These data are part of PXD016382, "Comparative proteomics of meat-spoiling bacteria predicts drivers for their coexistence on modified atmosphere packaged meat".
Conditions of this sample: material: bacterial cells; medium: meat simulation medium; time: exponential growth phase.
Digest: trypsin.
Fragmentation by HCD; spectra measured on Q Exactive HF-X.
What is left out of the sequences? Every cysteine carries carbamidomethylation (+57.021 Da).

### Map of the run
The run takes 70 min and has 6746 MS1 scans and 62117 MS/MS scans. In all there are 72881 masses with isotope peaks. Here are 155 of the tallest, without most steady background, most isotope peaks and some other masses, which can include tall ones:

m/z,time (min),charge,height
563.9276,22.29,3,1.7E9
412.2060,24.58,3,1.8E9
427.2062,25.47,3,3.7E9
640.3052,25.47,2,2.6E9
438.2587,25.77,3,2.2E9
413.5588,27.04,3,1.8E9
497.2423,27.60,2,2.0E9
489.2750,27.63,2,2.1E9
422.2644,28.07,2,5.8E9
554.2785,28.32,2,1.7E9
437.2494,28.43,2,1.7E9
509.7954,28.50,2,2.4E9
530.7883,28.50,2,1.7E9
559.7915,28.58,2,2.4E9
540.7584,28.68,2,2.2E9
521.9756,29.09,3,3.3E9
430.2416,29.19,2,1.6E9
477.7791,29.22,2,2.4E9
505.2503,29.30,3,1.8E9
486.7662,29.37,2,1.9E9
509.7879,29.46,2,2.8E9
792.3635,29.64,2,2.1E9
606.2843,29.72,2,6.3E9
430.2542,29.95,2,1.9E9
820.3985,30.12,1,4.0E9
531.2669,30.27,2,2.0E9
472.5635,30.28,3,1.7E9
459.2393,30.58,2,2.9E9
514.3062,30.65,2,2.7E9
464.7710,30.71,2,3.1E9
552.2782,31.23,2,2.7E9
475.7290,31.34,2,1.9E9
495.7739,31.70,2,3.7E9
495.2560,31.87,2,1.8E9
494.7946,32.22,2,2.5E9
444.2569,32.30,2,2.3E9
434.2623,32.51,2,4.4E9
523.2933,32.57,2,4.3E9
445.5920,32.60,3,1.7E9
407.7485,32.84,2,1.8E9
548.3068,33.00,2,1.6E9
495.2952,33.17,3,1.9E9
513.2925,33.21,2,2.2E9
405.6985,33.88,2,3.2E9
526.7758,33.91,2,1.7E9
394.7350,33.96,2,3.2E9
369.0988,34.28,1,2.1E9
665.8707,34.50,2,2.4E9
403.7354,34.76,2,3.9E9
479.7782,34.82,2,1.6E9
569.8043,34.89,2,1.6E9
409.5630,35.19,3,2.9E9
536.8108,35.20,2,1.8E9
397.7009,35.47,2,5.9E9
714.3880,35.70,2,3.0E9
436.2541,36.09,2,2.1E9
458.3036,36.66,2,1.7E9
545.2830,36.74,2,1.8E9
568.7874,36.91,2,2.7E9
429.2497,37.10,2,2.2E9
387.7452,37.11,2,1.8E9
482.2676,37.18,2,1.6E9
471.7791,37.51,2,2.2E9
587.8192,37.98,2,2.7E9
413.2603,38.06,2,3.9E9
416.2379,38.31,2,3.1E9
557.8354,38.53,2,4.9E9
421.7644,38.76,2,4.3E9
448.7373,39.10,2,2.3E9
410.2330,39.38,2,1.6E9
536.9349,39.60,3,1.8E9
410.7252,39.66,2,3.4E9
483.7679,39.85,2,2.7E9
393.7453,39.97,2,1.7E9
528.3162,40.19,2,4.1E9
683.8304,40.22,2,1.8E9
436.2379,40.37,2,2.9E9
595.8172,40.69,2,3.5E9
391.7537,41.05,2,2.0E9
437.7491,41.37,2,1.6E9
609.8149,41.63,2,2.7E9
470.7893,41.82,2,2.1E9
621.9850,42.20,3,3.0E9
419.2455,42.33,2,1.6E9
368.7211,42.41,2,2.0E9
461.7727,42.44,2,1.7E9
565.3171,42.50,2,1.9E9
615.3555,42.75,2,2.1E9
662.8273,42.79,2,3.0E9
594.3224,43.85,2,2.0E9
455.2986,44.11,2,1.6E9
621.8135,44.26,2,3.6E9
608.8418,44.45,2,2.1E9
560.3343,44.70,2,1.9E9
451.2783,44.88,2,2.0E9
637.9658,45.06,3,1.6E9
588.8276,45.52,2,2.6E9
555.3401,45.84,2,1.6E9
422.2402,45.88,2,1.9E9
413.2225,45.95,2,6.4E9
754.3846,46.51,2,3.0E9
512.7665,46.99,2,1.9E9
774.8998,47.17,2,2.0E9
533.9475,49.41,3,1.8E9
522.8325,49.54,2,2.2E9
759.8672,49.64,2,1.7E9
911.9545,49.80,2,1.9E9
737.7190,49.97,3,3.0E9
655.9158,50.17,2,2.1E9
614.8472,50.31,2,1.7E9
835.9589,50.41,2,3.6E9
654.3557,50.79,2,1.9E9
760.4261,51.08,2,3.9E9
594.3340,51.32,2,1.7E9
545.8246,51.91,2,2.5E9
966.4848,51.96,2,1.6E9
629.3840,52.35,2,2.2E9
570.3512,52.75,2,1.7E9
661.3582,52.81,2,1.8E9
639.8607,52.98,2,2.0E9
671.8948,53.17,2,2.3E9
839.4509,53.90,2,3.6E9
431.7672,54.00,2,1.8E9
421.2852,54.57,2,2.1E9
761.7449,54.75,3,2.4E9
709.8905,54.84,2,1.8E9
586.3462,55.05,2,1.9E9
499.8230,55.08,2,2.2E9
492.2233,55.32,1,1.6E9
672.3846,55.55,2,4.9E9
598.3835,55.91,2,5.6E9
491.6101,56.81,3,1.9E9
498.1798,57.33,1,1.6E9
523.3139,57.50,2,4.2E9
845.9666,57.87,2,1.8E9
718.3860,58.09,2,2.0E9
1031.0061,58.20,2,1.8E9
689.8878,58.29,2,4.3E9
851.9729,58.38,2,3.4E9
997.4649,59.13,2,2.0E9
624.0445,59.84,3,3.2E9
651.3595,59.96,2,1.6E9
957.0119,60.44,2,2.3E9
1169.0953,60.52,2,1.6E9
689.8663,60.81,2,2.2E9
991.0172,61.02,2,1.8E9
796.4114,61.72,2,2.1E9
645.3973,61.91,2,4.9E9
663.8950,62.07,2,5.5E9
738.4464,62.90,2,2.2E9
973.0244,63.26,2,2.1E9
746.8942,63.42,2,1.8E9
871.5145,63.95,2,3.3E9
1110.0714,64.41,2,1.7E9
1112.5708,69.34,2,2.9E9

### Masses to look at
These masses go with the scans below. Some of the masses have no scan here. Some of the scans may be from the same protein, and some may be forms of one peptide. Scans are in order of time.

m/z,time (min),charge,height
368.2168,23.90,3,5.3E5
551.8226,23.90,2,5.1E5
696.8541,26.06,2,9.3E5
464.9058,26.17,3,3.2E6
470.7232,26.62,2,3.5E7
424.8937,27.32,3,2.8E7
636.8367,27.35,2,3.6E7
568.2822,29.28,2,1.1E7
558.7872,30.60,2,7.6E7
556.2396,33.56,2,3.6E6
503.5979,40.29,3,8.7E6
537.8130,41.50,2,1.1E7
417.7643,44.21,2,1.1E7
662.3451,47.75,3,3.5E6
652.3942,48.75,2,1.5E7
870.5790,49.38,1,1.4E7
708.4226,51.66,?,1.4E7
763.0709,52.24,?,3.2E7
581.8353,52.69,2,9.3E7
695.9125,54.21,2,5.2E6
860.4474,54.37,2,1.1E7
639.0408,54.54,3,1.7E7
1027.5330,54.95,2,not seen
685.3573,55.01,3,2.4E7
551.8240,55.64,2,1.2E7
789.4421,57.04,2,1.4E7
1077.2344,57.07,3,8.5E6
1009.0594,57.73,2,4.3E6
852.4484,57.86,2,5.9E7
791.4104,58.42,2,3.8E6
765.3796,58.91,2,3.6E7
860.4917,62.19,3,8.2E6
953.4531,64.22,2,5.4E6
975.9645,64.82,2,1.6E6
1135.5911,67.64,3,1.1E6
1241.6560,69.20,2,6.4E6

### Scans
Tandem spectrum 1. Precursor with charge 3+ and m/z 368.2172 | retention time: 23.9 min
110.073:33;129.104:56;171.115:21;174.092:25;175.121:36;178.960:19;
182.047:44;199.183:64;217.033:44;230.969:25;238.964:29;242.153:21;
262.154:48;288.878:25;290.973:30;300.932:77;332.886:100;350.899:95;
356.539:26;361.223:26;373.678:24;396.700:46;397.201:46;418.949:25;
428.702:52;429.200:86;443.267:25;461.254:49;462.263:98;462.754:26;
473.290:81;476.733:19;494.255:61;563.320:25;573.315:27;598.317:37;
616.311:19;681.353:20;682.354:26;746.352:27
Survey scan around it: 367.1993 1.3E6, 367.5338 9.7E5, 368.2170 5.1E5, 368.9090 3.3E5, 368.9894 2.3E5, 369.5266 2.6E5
Interpreted peaks: y1 (175.121), y2 (262.154), y3 (361.223), b5 (443.267), y5 (563.320)
Putative IDs:
  KAGVSPTTVSR - firm, 98%
Source protein: LacI family transcriptional regulator (CKN69_04535, A0A2R8A402)

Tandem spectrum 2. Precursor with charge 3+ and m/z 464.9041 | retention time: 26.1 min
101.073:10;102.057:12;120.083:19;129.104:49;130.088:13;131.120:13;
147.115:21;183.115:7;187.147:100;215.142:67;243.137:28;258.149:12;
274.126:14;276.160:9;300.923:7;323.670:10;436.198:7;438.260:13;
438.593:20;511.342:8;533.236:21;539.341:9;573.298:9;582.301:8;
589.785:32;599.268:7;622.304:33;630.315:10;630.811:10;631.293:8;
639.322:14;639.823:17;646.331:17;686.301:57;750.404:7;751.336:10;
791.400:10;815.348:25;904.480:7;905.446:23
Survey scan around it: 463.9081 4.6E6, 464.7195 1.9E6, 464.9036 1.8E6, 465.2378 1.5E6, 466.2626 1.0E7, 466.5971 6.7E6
Interpreted peaks: E immonium (102.057), y1-H2O (129.104), y1-NH3 (130.088), y1 (147.115), a2 (187.147), b2 (215.142), y2-H2O (258.149), LC internal (274.126), y2 (276.160), y10²⁺ (589.785), y11²⁺ (646.331), y7 (791.400), y8 (905.446)
Putative IDs:
  TILCNSADNKEK - firm, 99%
Source protein: LacI family transcriptional regulator (CKN69_04535, A0A2R8A402)

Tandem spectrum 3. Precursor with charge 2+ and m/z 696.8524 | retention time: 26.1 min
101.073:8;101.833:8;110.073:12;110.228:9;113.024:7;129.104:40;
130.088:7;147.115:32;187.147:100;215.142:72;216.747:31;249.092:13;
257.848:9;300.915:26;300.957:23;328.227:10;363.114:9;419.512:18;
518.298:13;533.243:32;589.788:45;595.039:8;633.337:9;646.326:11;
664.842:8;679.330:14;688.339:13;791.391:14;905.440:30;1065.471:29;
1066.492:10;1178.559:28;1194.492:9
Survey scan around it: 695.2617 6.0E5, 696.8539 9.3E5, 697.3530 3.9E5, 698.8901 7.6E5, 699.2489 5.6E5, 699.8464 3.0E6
Same neutral mass as scan 2, in a different charge state and at about the same time. Shared peaks include scan 2's b2, y1, y7, y8, y10²⁺ and y11²⁺.
Interpreted peaks: y1-H2O (129.104), y1-NH3 (130.088), y1 (147.115), a2 (187.147), b2 (215.142), b3 (328.227), y4 (518.298), y9²⁺ (533.243), y10²⁺ (589.788), y5 (633.337), y11²⁺ (646.326), precursor-NH3²⁺ (688.339), y7 (791.391), y8 (905.440), y9 (1065.471), y10 (1178.559)
Putative IDs:
  TILCNSADNKEK - firm, 99%
Source protein: LacI family transcriptional regulator (CKN69_04535, A0A2R8A402)

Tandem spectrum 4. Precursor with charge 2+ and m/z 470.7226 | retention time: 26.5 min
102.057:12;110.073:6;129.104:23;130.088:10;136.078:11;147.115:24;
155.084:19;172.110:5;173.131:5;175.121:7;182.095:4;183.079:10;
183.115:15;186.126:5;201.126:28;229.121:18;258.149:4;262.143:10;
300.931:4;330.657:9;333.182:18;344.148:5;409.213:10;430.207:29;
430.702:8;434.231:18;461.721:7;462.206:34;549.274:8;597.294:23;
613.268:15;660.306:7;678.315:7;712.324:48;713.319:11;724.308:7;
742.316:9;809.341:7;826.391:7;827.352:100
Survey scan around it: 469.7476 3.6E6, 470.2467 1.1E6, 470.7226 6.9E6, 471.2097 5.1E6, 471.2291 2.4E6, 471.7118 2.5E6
Interpreted peaks: E immonium (102.057), y1-H2O (129.104), y1-NH3 (130.088), Y immonium (136.078), y1 (147.115), a2 (201.126), b2 (229.121), y2-H2O (258.149), y3 (333.182), b3 (344.148), y4 (434.231), precursor-H2O²⁺ (461.721), precursor-NH3²⁺ (462.206), y5 (597.294), y6 (712.324), y7-H2O (809.341), y7 (827.352)
Putative IDs:
  IDDYTGEK - firm, 99%
Source protein: VOC family protein (CKN69_05610, A0A2R8A2C2)

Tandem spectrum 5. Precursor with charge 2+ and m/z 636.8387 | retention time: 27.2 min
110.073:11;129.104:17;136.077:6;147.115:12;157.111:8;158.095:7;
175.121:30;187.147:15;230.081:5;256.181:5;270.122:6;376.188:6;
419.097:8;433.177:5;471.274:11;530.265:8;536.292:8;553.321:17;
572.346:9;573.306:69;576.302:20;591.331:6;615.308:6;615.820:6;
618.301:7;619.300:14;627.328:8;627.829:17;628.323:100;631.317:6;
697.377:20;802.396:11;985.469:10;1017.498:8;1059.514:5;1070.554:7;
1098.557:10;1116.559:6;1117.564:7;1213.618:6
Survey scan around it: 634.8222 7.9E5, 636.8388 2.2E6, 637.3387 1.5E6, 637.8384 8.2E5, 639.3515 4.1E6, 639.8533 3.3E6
Interpreted peaks: y1-H2O (157.111), y1-NH3 (158.095), y1 (175.121), b2 (256.181), b4 (471.274), y5 (576.302), precursor-H2O²⁺ (627.829), precursor-NH3²⁺ (628.323), b6 (697.377), y7 (802.396), b9 (985.469), y9 (1017.498), a10 (1070.554), b10 (1098.557), y10 (1116.559), y10 13C (1117.564)
Putative IDs:
  RVSQPEACGLR - firm, 99%
Source protein: VOC family protein (CKN69_05610, A0A2R8A2C2)

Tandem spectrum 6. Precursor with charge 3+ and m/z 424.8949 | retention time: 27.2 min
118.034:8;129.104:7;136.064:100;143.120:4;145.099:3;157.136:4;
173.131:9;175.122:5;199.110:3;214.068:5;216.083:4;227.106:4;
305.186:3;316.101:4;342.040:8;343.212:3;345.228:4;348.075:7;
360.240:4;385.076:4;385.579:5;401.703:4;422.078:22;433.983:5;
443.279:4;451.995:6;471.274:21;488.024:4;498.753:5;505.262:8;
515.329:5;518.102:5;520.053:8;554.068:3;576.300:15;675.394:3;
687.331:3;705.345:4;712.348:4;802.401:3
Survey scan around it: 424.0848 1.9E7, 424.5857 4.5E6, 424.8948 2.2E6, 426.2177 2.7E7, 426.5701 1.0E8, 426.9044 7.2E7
Same neutral mass as scan 5, in a different charge state and at about the same time. Shared peaks include scan 5's b4, y1, y5 and y7.
Interpreted peaks: y1 (175.122), b3 (343.212), y3 (345.228), y7²⁺ (401.703), a4 (443.279), b4 (471.274), y4 (505.262), y5 (576.300), y6-H2O (687.331), y6 (705.345), y7 (802.401)
Putative IDs:
  RVSQPEACGLR - firm, 98%
Source protein: VOC family protein (CKN69_05610, A0A2R8A2C2)

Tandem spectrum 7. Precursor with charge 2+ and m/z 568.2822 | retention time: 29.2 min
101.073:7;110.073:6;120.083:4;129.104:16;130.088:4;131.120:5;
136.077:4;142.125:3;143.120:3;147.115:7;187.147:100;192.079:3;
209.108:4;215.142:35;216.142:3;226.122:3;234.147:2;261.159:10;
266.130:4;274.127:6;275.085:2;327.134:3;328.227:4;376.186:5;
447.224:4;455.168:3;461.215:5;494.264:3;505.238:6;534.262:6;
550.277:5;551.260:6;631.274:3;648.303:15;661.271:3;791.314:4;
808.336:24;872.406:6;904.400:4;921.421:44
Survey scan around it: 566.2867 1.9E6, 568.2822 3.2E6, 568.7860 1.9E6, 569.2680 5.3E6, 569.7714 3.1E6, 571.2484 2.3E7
Against scan 3, the neutral mass is about 257.14 Da lighter. Shared peaks include scan 3's b2, b3 and y1. Shifted by that mass: scan 3's y4 to 261.159 (y2 here), y5 to 376.186 (y3 here), y7 to 534.262 (y5 here), y8 to 648.303 (y6 here), y9 to 808.336 (y7 here).
Interpreted peaks: y1-H2O (129.104), y1-NH3 (130.088), y1 (147.115), a2 (187.147), b2 (215.142), y2 (261.159), LC internal (274.127), CN internal (275.085), b3 (328.227), y3 (376.186), y4 (447.224), y8²⁺ (461.215), y5 (534.262), y6-NH3 (631.274), y6 (648.303), y7-NH3 (791.314), y7 (808.336), y8-NH3 (904.400), y8 (921.421)
Putative IDs:
  TILCNSADNK - firm, 99%
Source protein: LacI family transcriptional regulator (CKN69_04535, A0A2R8A402)

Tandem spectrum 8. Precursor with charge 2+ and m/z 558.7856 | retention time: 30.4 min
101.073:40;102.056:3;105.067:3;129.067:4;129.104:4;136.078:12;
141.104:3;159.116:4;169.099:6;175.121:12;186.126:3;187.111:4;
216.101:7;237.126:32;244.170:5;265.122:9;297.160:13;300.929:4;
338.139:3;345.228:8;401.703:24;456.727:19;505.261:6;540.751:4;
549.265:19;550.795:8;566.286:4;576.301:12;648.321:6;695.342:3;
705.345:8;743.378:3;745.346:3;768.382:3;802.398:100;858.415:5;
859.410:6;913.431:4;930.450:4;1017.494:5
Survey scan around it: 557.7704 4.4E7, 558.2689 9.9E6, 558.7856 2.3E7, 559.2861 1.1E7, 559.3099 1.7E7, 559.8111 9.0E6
Relative to scan 5, the neutral mass is about 156.11 Da lighter. Shared peaks include scan 5's y1, y5, y7 and y9.
Interpreted peaks: Q immonium (101.073), E immonium (102.056), a2 (159.116), b2-H2O (169.099), y1 (175.121), b2 (187.111), SQ internal (216.101), b3-H2O (297.160), y3 (345.228), y7²⁺ (401.703), y8-H2O²⁺ (456.727), y4 (505.261), y5 (576.301), y6 (705.345), y7 (802.398), y8-NH3 (913.431), y8 (930.450), y9 (1017.494)
Putative IDs:
  VSQPEACGLR - firm, 99%
Source protein: VOC family protein (CKN69_05610, A0A2R8A2C2)

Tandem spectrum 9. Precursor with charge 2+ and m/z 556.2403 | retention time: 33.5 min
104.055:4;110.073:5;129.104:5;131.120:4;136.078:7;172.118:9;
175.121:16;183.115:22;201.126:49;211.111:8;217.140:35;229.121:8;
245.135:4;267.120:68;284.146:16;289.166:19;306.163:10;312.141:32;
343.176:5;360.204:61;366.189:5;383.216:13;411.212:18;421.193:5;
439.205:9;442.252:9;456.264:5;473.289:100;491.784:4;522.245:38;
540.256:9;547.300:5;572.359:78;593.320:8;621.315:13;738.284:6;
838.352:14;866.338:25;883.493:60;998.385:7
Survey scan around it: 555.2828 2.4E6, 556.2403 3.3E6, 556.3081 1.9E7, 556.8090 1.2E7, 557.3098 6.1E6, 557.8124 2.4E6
Interpreted peaks: M immonium (104.055), y1 (175.121), a2 (217.140), b2 (245.135), b3-H2O (284.146), y2 (306.163), y3 (421.193), y6 (738.284), y8 (866.338)
Putative IDs:
  MIGASDDDMR via the M+1 peak - good, 85%
Source protein: DnaD domain protein (MX635_13730, A0AAW8RH08)

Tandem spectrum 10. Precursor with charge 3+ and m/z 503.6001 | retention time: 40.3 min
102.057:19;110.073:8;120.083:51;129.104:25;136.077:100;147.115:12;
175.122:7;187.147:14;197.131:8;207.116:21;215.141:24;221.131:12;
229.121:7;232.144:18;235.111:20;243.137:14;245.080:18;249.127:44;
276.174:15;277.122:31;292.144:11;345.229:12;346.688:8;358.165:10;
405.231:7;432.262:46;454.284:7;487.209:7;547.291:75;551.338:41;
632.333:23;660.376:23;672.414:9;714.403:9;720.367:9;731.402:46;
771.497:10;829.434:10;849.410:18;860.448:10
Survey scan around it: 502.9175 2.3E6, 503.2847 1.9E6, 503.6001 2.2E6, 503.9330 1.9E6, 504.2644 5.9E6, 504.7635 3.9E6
Interpreted peaks: E immonium (102.057), Y immonium (136.077), y1 (175.122), y2 (232.144), y3 (345.229), EID internal (358.165), y4 (432.262), y5 (547.291), y6 (660.376), b6 (720.367), b7 (849.410)
Putative IDs:
  LKEEGYEIDSIGR - firm, 99%
Source protein: Bifunctional ligase/repressor BirA (birA, A0A7Z8CZF4)

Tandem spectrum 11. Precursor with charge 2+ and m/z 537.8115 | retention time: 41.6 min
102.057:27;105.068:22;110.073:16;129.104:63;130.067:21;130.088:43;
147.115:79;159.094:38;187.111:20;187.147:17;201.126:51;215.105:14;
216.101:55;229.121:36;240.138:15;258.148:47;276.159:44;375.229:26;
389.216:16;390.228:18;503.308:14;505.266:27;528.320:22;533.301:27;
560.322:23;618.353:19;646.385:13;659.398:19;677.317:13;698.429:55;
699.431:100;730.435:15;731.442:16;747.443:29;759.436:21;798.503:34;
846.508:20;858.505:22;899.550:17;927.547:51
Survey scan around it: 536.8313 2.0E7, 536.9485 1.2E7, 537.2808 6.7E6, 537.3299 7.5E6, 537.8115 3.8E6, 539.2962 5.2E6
Interpreted peaks: a1 (102.057), y1-H2O (129.104), y1-NH3 (130.088), y1 (147.115), a2 (201.126), b2 (229.121), y5-H2O²⁺ (258.148), y5 (533.301), y6 (646.385), y8 (846.508)
Putative IDs:
  EVVTISVEAK - good, 90%
Source protein: Enoyl-CoA hydratase (CKN69_08345, A0A2R7ZZ70)

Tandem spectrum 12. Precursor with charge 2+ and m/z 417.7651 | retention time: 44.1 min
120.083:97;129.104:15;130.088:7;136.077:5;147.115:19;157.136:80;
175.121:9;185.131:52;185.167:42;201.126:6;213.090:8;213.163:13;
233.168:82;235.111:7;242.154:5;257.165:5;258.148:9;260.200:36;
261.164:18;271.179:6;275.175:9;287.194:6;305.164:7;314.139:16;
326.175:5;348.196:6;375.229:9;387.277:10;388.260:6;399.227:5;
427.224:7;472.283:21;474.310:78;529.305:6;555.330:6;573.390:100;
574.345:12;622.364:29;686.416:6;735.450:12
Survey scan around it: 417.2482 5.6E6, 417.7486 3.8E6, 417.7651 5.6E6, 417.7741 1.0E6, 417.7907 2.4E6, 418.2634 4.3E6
Interpreted peaks: F immonium (120.083), y1-H2O (129.104), y1-NH3 (130.088), y1 (147.115), a2 (185.167), b2 (213.163), y2-H2O (257.165), y2-NH3 (258.148), y2 (275.175), LSF internal (348.196), y3 (388.260), y5 (622.364), y6 (735.450)
Putative IDs:
  VLSFIQK - good, 90%
Source protein: Bifunctional ligase/repressor BirA (birA, A0A7Z8CZF4)

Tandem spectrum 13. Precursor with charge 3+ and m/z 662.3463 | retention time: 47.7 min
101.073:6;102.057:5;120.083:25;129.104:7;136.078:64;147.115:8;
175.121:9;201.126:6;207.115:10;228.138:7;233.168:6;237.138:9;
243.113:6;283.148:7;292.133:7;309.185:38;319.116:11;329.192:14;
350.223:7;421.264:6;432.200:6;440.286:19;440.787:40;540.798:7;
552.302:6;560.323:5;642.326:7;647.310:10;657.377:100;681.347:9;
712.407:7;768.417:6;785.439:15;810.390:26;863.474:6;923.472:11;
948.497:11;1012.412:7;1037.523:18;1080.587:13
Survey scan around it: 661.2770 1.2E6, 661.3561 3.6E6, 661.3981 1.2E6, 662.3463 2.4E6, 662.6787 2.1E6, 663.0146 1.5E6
Interpreted peaks: Q immonium (101.073), E immonium (102.057), Y immonium (136.078), y1 (175.121), SL internal (201.126), LN internal (228.138), b2 (237.138), YQ internal (292.133), y6²⁺ (329.192), b3 (350.223), b4 (421.264), b5 (552.302), y5 (560.323), y6 (657.377), b6 (681.347), y7-NH3 (768.417), y7 (785.439), b7 (810.390), b8 (923.472), y8 (948.497), b9 (1037.523)
Putative IDs:
  VHLAMEELNYQPNSLAR - firm, 99%
Source protein: LacI family transcriptional regulator (CKN69_04535, A0A2R8A402)

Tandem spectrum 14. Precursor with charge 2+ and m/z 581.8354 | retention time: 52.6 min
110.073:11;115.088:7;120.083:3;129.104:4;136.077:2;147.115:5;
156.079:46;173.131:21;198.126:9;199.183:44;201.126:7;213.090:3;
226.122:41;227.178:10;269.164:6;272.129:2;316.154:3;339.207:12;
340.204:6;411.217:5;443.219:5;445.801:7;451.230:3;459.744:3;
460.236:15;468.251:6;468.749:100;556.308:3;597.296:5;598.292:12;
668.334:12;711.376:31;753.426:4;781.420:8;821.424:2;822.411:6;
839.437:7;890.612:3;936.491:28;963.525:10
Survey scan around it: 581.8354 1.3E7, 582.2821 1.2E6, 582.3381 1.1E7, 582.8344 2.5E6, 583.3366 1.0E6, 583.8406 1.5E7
Interpreted peaks: H immonium (110.073), y1 (156.079), PQ-CO internal (198.126), a2 (199.183), PQ internal (226.122), b2 (227.178), y2 (269.164), IPQ internal (339.207), y3 (340.204), y7-H2O²⁺ (411.217), IEEA internal (443.219), y8-H2O²⁺ (459.744), y8-NH3²⁺ (460.236), PQIE internal (468.251), y8²⁺ (468.749), PQIEE internal (597.296), y5 (598.292), PQIEEA internal (668.334), y6 (711.376), y7-H2O (821.424), y7-NH3 (822.411), y7 (839.437), y8 (936.491)
Putative IDs:
  LIPQIEEALH - firm, 98%
Source protein: Enoyl-CoA hydratase (CKN69_08345, A0A2R7ZZ70)

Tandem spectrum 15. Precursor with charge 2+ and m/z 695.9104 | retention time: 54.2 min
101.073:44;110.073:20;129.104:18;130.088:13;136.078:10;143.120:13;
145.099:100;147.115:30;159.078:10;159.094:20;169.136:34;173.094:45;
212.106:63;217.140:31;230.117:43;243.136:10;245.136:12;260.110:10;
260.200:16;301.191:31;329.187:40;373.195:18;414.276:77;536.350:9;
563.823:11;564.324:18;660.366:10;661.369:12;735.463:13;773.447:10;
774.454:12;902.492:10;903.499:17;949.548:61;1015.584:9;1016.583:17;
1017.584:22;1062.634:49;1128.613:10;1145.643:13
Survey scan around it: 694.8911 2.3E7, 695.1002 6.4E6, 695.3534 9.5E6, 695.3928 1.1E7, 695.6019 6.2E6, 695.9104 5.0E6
Interpreted peaks: Q immonium (101.073), y1-H2O (129.104), y1-NH3 (130.088), Y immonium (136.078), y1 (147.115), b2 (159.078), b3-H2O (212.106), b3 (230.117), y2 (260.200), a4 (301.191), b4 (329.187), y4 (536.350), y8 (949.548), y9 (1062.634)
Putative IDs:
  ASAVIGQDIYLLK - firm, 99%
Source protein: Bifunctional ligase/repressor BirA (birA, A0A7Z8CZF4)
Another precursor seems to contribute: LMQLEIEEAALK, 2+, precursor 694.39. Ions: b2 (245.136), b3 (373.195), y6 (660.366), y7 (773.447), y8 (902.492), y9 (1015.584)

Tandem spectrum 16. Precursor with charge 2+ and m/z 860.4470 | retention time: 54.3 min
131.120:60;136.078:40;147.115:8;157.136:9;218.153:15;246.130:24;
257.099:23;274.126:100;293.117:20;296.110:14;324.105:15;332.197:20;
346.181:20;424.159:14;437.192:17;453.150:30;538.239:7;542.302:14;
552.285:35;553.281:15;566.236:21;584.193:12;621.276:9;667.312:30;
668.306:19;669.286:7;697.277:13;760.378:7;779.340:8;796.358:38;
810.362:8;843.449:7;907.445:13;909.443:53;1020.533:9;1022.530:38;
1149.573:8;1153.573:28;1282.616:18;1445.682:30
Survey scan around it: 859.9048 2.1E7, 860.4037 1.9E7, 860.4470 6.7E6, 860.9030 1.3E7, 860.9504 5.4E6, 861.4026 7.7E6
Interpreted peaks: y1 (147.115), y5 (542.302), y7 (760.378), y8-CH4SO (843.449), y8 (907.445), y9 (1020.533), y10 (1149.573)
Putative IDs:
  LGASELEIFAM(ox)PNSPK - good, 90%
Source protein: VOC family protein (CKN69_05610, A0A2R8A2C2)
Another precursor seems to contribute: LCYEMLLENGYNAK, 2+, precursor 859.41. Ions: y2 (218.153), b2 (274.126), y3 (332.197), b3 (437.192), y5 (552.285), b4 (566.236), b5 (697.277), b6 (810.362)

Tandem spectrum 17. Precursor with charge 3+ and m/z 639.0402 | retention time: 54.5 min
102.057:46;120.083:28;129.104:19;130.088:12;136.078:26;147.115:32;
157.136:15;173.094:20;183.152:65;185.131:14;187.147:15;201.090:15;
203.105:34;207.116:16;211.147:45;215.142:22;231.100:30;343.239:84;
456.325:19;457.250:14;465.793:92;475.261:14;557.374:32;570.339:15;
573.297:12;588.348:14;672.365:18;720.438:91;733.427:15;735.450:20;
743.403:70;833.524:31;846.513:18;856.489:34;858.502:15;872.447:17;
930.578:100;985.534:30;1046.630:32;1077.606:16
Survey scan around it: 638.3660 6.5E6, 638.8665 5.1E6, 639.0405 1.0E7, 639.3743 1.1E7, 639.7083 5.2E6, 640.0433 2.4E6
Interpreted peaks: E immonium (102.057), y1-H2O (129.104), y1-NH3 (130.088), Y immonium (136.078), y1 (147.115), AL-CO internal (157.136), PL-CO internal (183.152), AL internal (185.131), a2 (187.147), PL internal (211.147), b2 (215.142), y3 (343.239), y4 (456.325), y8²⁺ (465.793), PLYT internal (475.261), y5 (557.374), b5 (573.297), PLYTL internal (588.348), b6 (672.365), y6 (720.438), b7 (743.403), y7 (833.524), b8 (856.489), y8 (930.578), b9 (985.534)
Putative IDs:
  ITDKDVALEPLYTLPVK - firm, 99%
Source protein: LacI family transcriptional regulator (CKN69_04535, A0A2R8A402)

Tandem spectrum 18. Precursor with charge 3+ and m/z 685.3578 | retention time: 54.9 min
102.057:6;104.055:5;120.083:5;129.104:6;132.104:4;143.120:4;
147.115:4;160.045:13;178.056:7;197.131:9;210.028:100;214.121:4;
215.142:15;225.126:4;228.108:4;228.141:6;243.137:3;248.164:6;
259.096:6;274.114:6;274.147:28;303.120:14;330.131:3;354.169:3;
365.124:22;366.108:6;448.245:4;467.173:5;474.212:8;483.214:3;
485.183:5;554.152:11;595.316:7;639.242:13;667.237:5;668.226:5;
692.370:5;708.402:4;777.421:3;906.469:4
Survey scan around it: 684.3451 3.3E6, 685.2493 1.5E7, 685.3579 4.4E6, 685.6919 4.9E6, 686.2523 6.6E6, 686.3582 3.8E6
Interpreted peaks: a1 (102.057), F immonium (120.083), y1-H2O (129.104), y1 (147.115), a2 (215.142), b2-H2O (225.126), b2 (243.137), y2 (248.164), EEA internal (330.131), b3-H2O (354.169), y4 (448.245), b4-H2O (483.214), y5 (595.316), y12²⁺ (692.370), y6 (708.402), y14²⁺ (777.421), y16²⁺ (906.469)
Putative IDs:
  EIEEAVFDKDGLLFAETK - good, 90%
Source protein: DUF2508 domain-containing protein (CKN69_07395, A0A2R8A3C0)

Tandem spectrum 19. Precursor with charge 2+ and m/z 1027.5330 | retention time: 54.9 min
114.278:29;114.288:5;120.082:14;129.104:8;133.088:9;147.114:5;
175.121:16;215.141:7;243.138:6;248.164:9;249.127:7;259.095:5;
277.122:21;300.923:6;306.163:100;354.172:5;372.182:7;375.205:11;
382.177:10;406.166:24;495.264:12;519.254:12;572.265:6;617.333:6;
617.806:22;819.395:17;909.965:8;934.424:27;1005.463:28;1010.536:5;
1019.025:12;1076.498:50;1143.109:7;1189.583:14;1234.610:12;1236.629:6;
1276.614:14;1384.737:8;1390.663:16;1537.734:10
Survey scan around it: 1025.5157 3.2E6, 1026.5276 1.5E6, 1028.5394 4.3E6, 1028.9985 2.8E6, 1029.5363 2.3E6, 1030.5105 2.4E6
Same neutral mass as scan 18, at another charge and at about the same time. Shared peaks include scan 18's b2, y1 and y2.
Interpreted peaks: F immonium (120.082), y1-H2O (129.104), y1 (147.114), a2 (215.141), b2 (243.138), y2 (248.164), b3-H2O (354.172), b3 (372.182), b5 (572.265), precursor-NH3²⁺ (1019.025)
Putative IDs:
  EIEEAVFDKDGLLFAETK - good, 90%
Source protein: DUF2508 domain-containing protein (CKN69_07395, A0A2R8A3C0)

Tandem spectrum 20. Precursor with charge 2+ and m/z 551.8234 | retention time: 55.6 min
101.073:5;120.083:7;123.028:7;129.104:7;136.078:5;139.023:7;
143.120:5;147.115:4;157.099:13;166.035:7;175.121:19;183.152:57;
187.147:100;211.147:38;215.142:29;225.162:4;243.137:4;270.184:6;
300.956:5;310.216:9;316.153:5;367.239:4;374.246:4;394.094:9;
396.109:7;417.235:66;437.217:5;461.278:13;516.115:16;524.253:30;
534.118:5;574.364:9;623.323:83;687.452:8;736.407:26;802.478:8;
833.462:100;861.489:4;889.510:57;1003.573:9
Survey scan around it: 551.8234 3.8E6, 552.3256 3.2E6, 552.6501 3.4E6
Interpreted peaks: F immonium (120.083), a2 (129.104), b2 (157.099), y1 (175.121), LP-CO internal (183.152), LP internal (211.147), b3 (270.184), PIV internal (310.216), b4 (367.239), y7²⁺ (417.235), y3 (437.217), y4 (524.253), y5 (623.323), y6 (736.407), y7 (833.462), y9 (1003.573)
Putative IDs:
  VGLPIVSFDR - firm, 99%
Source protein: LacI family transcriptional regulator (CKN69_04535, A0A2R8A402)

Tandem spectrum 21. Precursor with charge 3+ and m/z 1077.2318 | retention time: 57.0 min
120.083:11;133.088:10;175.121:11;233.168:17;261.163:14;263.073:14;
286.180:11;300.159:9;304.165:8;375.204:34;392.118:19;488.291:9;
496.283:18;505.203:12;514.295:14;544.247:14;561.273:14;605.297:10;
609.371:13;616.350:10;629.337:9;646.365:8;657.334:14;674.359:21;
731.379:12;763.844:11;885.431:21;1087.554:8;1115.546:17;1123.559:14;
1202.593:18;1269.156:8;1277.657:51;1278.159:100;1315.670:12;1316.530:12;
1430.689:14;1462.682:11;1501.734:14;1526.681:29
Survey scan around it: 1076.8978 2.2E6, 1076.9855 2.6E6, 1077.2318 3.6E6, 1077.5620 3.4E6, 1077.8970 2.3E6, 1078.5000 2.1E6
Interpreted peaks: F immonium (120.083), a2 (233.168), b2 (261.163), IAT internal (286.180), LAD internal (300.159), b5-NH3 (544.247), b5 (561.273), y6 (605.297), a6 (646.365), b6-NH3 (657.334), b6 (674.359), y22²⁺ (1123.559), y25-H2O²⁺ (1269.156), y25²⁺ (1278.159)
Putative IDs:
  FLADNIPIVSSDN(deam)FHGGQIATQALIQSGGEK via the M+1 peak - speculative, 25%
  FLADNIPIVSSDNFHGGQIATQALIQSGGEK via the M+2 peak - speculative, 20%
  FLADNIPIVSSDNFHGGQIATQ(deam)ALIQSGGEK via the M+1 peak - speculative, 5%
  FLADNIPIVSSDNFHGGQ(deam)IATQALIQSGGEK via the M+1 peak - speculative, 5%
Source protein: LacI family transcriptional regulator (CKN69_04535, A0A2R8A402), if the peptide is right

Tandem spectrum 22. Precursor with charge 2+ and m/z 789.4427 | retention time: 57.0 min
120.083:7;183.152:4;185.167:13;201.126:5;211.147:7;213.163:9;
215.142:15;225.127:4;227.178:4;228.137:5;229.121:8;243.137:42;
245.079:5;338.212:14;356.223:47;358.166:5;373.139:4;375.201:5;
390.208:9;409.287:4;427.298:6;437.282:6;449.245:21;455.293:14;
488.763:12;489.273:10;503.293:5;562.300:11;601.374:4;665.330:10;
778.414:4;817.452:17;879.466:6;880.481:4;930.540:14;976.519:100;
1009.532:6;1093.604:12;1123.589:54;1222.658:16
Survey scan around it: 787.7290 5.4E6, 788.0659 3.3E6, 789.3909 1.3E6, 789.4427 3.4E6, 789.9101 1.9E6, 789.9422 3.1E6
Interpreted peaks: F immonium (120.083), LV-CO internal (185.167), IS internal (201.126), LV internal (213.163), a2 (215.142), b2-H2O (225.127), LL internal (227.178), b2 (243.137), b3-H2O (338.212), b3 (356.223), a4 (427.298), b4-H2O (437.282), b4 (455.293), y9²⁺ (488.763), y10²⁺ (562.300), y6 (665.330), y7 (778.414), y8 (879.466), y9 (976.519), y10 (1123.589), y11 (1222.658)
Putative IDs:
  ELLVFPTISSTNTR - firm, 99%
Source protein: Bifunctional ligase/repressor BirA (birA, A0A7Z8CZF4)
Another precursor seems to contribute: IDEQYLSEIIEAR, 2+, precursor 789.91. Ions: b2 (229.121), b3 (358.166), y3 (375.201), y5 (601.374), y7 (817.452), y8 (930.540), y9 (1093.604)

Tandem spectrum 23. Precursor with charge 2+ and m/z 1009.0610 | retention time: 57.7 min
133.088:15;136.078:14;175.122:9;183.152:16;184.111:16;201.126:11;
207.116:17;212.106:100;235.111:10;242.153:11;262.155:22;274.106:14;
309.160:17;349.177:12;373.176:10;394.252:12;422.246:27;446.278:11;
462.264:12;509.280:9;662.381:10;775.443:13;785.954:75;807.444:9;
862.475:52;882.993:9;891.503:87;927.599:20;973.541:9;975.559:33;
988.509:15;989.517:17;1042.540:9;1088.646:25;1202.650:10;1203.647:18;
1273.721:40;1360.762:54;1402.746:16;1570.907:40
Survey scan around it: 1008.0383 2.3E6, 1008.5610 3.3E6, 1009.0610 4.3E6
Interpreted peaks: Y immonium (136.078), y1 (175.122), PN-CO internal (184.111), IS internal (201.126), a2 (207.116), PN internal (212.106), b2 (235.111), QL internal (242.153), y2 (262.155), PNP internal (309.160), PNPI internal (422.246), y4 (446.278), PNPIS internal (509.280), y7 (775.443), y15²⁺ (785.954), y8 (862.475), y17-NH3²⁺ (882.993), y17²⁺ (891.503), y9 (975.559), y10 (1088.646), y12 (1273.721), y13 (1360.762), y15 (1570.907)
Putative IDs:
  AYPNPISGQLISSELAISR via the M+1 peak - firm, 98%
Source protein: Bifunctional ligase/repressor BirA (birA, A0A7Z8CZF4)

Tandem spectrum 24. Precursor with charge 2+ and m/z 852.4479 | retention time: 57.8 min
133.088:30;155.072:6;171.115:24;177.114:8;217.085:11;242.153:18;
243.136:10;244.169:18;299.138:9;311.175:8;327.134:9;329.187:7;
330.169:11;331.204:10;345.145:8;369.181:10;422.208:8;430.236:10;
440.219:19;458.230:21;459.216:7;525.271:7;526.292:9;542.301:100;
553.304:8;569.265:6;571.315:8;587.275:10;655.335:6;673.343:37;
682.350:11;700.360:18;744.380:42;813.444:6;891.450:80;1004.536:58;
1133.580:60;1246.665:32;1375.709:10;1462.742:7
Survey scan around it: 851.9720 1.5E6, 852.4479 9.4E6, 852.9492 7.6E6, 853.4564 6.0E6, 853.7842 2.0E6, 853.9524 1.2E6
Compared with scan 16, this peptide measures about 16.00 Da lighter. The peaks in common include that scan's y5. Shifted by that mass: scan 16's y7 to 744.380, y8 to 891.450, y9 to 1004.536, y10 to 1133.580.
Interpreted peaks: b2 (171.115), SE internal (217.085), b3 (242.153), EL internal (243.136), y2 (244.169), PNS internal (299.138), b4-H2O (311.175), b4 (329.187), SEL internal (330.169), y3 (331.204), GASE internal (345.145), a5 (430.236), b5-H2O (440.219), b5 (458.230), SELE internal (459.216), y5-NH3 (525.271), y5 (542.301), b6-H2O (553.304), b6 (571.315), y6-H2O (655.335), y6 (673.343), b7-H2O (682.350), b7 (700.360), y7 (744.380), b8 (813.444), y8 (891.450), y9 (1004.536), y10 (1133.580), y11 (1246.665), y12 (1375.709), y13 (1462.742)
Putative IDs:
  LGASELEIFAMPNSPK - firm, 99%
Source protein: VOC family protein (CKN69_05610, A0A2R8A2C2)

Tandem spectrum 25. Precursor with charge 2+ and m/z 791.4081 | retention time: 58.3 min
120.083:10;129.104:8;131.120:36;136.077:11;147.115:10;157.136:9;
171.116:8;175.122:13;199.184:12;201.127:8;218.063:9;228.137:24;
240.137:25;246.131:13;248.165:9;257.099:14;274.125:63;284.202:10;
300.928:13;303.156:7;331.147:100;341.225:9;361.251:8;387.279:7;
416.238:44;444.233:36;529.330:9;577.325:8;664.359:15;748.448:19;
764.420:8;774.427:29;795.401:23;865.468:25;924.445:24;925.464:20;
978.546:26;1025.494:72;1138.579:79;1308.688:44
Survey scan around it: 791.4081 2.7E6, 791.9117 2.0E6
Interpreted peaks: y1-H2O (129.104), y1 (147.115), GI internal (171.116), CG internal (218.063), a2 (246.131), y2 (248.165), b2 (274.125), GIL internal (284.202), a3 (303.156), b3 (331.147), y3 (361.251), a4 (416.238), b4 (444.233), y5 (577.325), y6 (664.359), y7 (795.401), y8 (924.445), y9 (1025.494), y10 (1138.579), y12 (1308.688)
Putative IDs:
  LCGILTEMSSELTK - firm, 99%
Source protein: Bifunctional ligase/repressor BirA (birA, A0A7Z8CZF4)

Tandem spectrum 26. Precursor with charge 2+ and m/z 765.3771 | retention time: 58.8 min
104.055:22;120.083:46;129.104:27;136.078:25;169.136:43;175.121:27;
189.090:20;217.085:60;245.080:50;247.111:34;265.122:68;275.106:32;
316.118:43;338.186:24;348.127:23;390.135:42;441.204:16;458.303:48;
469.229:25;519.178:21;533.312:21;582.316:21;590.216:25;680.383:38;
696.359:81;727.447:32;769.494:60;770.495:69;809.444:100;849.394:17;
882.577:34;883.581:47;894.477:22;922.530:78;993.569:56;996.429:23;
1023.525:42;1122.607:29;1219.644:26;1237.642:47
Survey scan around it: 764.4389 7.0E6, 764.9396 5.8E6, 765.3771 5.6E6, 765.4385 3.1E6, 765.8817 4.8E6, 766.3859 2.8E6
Interpreted peaks: M immonium (104.055), Y immonium (136.078), y1 (175.121), DE internal (245.080), a2 (265.122), b2-H2O (275.106), DEA internal (316.118), y2 (338.186), b3-H2O (390.135), y3 (469.229), b4-H2O (519.178), y4 (582.316), b5-H2O (590.216), y5 (696.359), y6 (809.444), y7 (922.530), y8 (993.569), y9 (1122.607), y10 (1237.642)
Putative IDs:
  EYDEALLNLMYR - firm, 99%
Source protein: DUF2508 domain-containing protein (CKN69_07395, A0A2R8A3C0)
Another precursor seems to contribute: SEMANILPLTPLTK, 2+, precursor 764.44. Ions: b2 (217.085), b3 (348.127), y4 (458.303), y7 (769.494), y8 (882.577)

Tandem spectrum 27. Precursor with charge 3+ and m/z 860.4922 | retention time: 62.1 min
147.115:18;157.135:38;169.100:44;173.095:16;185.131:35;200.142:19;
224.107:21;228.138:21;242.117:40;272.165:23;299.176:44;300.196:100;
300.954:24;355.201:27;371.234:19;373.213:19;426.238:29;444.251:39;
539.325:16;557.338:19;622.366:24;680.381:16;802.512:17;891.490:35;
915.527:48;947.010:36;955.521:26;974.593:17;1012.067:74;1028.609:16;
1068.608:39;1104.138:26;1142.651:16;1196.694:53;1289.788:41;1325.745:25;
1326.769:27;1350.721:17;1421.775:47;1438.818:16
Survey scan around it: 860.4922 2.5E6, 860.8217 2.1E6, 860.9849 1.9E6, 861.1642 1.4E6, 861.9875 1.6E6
Interpreted peaks: y1 (147.115), LA-CO internal (157.135), b2 (173.095), LA internal (185.131), b3-H2O (242.117), SLA internal (272.165), b4-H2O (355.201), b4 (373.213), b5-H2O (426.238), b5 (444.251), b6-H2O (539.325), b6 (557.338), y5 (622.366), y15²⁺ (891.490), y16-NH3²⁺ (947.010), y16²⁺ (955.521), y17²⁺ (1012.067), y18²⁺ (1068.608), y19²⁺ (1104.138), y10 (1196.694), y11 (1325.745), y12 (1438.818)
Putative IDs:
  ATSLAILQNQTIEPNHLISQFLK - firm, 99%
Source protein: Bifunctional ligase/repressor BirA (birA, A0A7Z8CZF4)

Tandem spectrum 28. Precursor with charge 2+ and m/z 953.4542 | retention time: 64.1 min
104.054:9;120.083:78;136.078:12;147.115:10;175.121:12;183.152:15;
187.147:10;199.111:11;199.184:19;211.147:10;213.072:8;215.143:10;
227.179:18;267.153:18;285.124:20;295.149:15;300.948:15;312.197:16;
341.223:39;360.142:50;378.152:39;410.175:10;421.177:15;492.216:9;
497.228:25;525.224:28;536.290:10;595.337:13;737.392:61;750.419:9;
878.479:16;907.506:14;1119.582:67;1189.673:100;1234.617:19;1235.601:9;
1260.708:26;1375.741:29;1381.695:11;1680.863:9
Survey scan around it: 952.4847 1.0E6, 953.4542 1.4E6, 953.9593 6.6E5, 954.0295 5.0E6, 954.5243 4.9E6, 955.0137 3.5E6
Interpreted peaks: M immonium (104.054), F immonium (120.083), LP-CO internal (183.152), LP internal (211.147), b2-H2O (213.072), FF-CO internal (267.153), y2 (285.124), FF internal (295.149), b3-H2O (360.142), b3 (378.152), FFD internal (410.175), a4 (497.228), b4 (525.224), y6 (737.392), y8 (907.506), y10 (1119.582), y11 (1234.617), y12 (1381.695)
Putative IDs:
  M(ox)T(-h2o)FFFDPDGLPLELHE - tentative, 40%
Source protein: VOC family protein (CKN69_05610, A0A2R8A2C2), if the peptide is right

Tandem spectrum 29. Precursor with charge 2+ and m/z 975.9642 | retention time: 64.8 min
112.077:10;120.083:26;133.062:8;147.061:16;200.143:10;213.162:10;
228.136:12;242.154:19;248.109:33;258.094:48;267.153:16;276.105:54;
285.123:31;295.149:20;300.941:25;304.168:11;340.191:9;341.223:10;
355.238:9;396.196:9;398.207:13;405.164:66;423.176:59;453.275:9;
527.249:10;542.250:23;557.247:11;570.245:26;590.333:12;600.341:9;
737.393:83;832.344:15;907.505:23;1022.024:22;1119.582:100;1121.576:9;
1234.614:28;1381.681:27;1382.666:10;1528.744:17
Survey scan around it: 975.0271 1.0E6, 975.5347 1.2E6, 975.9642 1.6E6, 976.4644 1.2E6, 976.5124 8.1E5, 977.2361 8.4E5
Interpreted peaks: F immonium (120.083), a1 (147.061), a2 (248.109), b2-H2O (258.094), FF-CO internal (267.153), b2 (276.105), y2 (285.123), FF internal (295.149), PLE internal (340.191), TFF internal (396.196), y3 (398.207), b3-H2O (405.164), b3 (423.176), LPLE internal (453.275), y4 (527.249), a4 (542.250), FFFD internal (557.247), b4 (570.245), PLELH internal (590.333), y6 (737.393), b6 (832.344), y8 (907.505), y10 (1119.582), y11 (1234.614), y12 (1381.681), y13 (1528.744)
Putative IDs:
  (carb)-MTFFFDPDGLPLELHE - good, 85%
Source protein: VOC family protein (CKN69_05610, A0A2R8A2C2)

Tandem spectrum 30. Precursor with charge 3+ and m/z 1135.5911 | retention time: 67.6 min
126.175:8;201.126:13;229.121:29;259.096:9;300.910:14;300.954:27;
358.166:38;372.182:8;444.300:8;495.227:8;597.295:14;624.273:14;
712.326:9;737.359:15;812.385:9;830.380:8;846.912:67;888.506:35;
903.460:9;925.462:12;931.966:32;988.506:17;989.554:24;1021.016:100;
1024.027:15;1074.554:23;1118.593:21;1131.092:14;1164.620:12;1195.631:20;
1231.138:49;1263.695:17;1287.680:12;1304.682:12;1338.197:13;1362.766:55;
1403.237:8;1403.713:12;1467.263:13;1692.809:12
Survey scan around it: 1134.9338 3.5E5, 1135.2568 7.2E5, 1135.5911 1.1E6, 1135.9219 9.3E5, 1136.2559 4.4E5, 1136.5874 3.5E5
Interpreted peaks: a2 (201.126), b2 (229.121), EE internal (259.096), b3 (358.166), EEI internal (372.182), y5 (597.295), y6 (712.326), b7-H2O (812.385), b7 (830.380), y14²⁺ (846.912), y15²⁺ (903.460), b8-H2O (925.462), y16²⁺ (931.966), y17²⁺ (988.506), y18²⁺ (1024.027), y19²⁺ (1074.554), y20²⁺ (1131.092), y22²⁺ (1231.138), y23²⁺ (1287.680), y24²⁺ (1338.197), y14 (1692.809)
Putative IDs:
  VEEIEETIAELTALGIPCEPIRIDDYTGEK via the M+1 peak - good, 90%
Source protein: VOC family protein (CKN69_05610, A0A2R8A2C2)

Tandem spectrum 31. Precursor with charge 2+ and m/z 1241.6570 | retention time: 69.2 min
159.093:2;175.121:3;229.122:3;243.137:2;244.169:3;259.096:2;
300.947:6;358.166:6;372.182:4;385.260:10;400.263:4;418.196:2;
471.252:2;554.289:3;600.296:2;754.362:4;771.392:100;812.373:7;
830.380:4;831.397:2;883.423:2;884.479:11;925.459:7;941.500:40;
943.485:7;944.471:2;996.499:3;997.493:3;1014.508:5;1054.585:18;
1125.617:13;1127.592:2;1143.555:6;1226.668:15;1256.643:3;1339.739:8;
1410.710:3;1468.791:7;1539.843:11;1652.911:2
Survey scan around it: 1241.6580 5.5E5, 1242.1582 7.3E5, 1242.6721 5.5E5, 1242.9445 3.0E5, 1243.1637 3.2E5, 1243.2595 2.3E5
Interpreted peaks: y1 (175.121), b2 (229.122), EI internal (243.137), EE internal (259.096), b3 (358.166), EEI internal (372.182), y3 (385.260), b4 (471.252), b5 (600.296), y6-NH3 (754.362), y6 (771.392), b7-H2O (812.373), b7 (830.380), y7 (884.479), b8-H2O (925.459), y8 (941.500), b8 (943.485), b9-H2O (996.499), b9 (1014.508), y9 (1054.585), y10 (1125.617), y20²⁺ (1127.592), b10 (1143.555), y11 (1226.668), b11 (1256.643), b13-H2O (1410.710), y13 (1468.791), y14 (1539.843), y15 (1652.911)
Putative IDs:
  VEEIEETIAELTALGIPCEPIR - firm, 99%
Source protein: VOC family protein (CKN69_05610, A0A2R8A2C2)

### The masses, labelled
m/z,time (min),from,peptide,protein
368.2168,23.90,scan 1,KAGVSPTTVSR,LacI family transcriptional regulator (A0A2R8A402)
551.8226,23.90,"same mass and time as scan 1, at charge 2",KAGVSPTTVSR,LacI family transcriptional regulator (A0A2R8A402)
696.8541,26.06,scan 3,TILCNSADNKEK,LacI family transcriptional regulator (A0A2R8A402)
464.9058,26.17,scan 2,TILCNSADNKEK,LacI family transcriptional regulator (A0A2R8A402)
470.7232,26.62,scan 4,IDDYTGEK,VOC family protein (A0A2R8A2C2)
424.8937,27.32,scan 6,RVSQPEACGLR,VOC family protein (A0A2R8A2C2)
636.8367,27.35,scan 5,RVSQPEACGLR,VOC family protein (A0A2R8A2C2)
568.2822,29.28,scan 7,TILCNSADNK,LacI family transcriptional regulator (A0A2R8A402)
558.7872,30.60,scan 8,VSQPEACGLR,VOC family protein (A0A2R8A2C2)
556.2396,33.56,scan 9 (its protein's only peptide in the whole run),MIGASDDDMR via the M+1 peak,DnaD domain protein (A0AAW8RH08) (rests on one peptide)
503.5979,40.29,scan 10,LKEEGYEIDSIGR,birA
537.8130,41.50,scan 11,EVVTISVEAK,Enoyl-CoA hydratase (A0A2R7ZZ70)
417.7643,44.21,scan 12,VLSFIQK,birA
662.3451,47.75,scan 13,VHLAMEELNYQPNSLAR,LacI family transcriptional regulator (A0A2R8A402)
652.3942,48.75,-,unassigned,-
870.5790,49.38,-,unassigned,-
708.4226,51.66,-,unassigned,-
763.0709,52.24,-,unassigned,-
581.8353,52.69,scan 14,LIPQIEEALH,Enoyl-CoA hydratase (A0A2R7ZZ70)
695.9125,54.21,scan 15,ASAVIGQDIYLLK,birA
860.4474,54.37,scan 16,LGASELEIFAM(ox)PNSPK,VOC family protein (A0A2R8A2C2)
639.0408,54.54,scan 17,ITDKDVALEPLYTLPVK,LacI family transcriptional regulator (A0A2R8A402)
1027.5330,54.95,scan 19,EIEEAVFDKDGLLFAETK,DUF2508 domain-containing protein (A0A2R8A3C0)
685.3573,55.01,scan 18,EIEEAVFDKDGLLFAETK,DUF2508 domain-containing protein (A0A2R8A3C0)
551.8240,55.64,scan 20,VGLPIVSFDR,LacI family transcriptional regulator (A0A2R8A402)
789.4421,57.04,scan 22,ELLVFPTISSTNTR,birA
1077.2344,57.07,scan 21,FLADNIPIVSSDN(deam)FHGGQIATQALIQSGGEK via the M+1 peak (only a guess),"LacI family transcriptional regulator (A0A2R8A402), if the peptide is right"
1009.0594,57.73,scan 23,AYPNPISGQLISSELAISR via the M+1 peak,birA
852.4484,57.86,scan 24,LGASELEIFAMPNSPK,VOC family protein (A0A2R8A2C2)
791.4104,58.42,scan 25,LCGILTEMSSELTK,birA
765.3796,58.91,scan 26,EYDEALLNLMYR,DUF2508 domain-containing protein (A0A2R8A3C0)
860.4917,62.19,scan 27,ATSLAILQNQTIEPNHLISQFLK,birA
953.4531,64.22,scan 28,M(ox)T(-h2o)FFFDPDGLPLELHE (only a guess),"VOC family protein (A0A2R8A2C2), if the peptide is right"
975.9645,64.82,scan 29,(carb)-MTFFFDPDGLPLELHE,VOC family protein (A0A2R8A2C2)
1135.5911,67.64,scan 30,VEEIEETIAELTALGIPCEPIRIDDYTGEK via the M+1 peak,VOC family protein (A0A2R8A2C2)
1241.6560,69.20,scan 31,VEEIEETIAELTALGIPCEPIR,VOC family protein (A0A2R8A2C2)

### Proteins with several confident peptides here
- Scans 1, 2, 3, 7, 13, 17 and 20: 6 peptides of LacI family transcriptional regulator (CKN69_04535, A0A2R8A402). These scans cover residues 11-21, 37-53, 93-104, 135-144 and 303-319 of its 326 residues. Scan 21 may belong here too.
- Scans 4, 5, 6, 8, 16, 24, 29, 30 and 31: 7 peptides of VOC family protein (CKN69_05610, A0A2R8A2C2). These scans cover residues 49-75 and 81-126 of its 126 residues. Scan 28 may belong here too.
- Scans 10, 12, 15, 22, 23, 25 and 27: 7 peptides of Bifunctional ligase/repressor BirA (birA, A0A7Z8CZF4). These scans cover residues 8-33, 43-55, 82-95, 186-199, 226-248 and 273-285 of its 330 residues.
- Scans 11 and 14: 2 peptides of Enoyl-CoA hydratase (CKN69_08345, A0A2R7ZZ70). These scans cover residues 116-125 and 144-153 of its 153 residues.
- Scans 18, 19 and 26: 2 peptides of DUF2508 domain-containing protein (CKN69_07395, A0A2R8A3C0). These scans cover residues 14-25 and 35-52 of its 76 residues.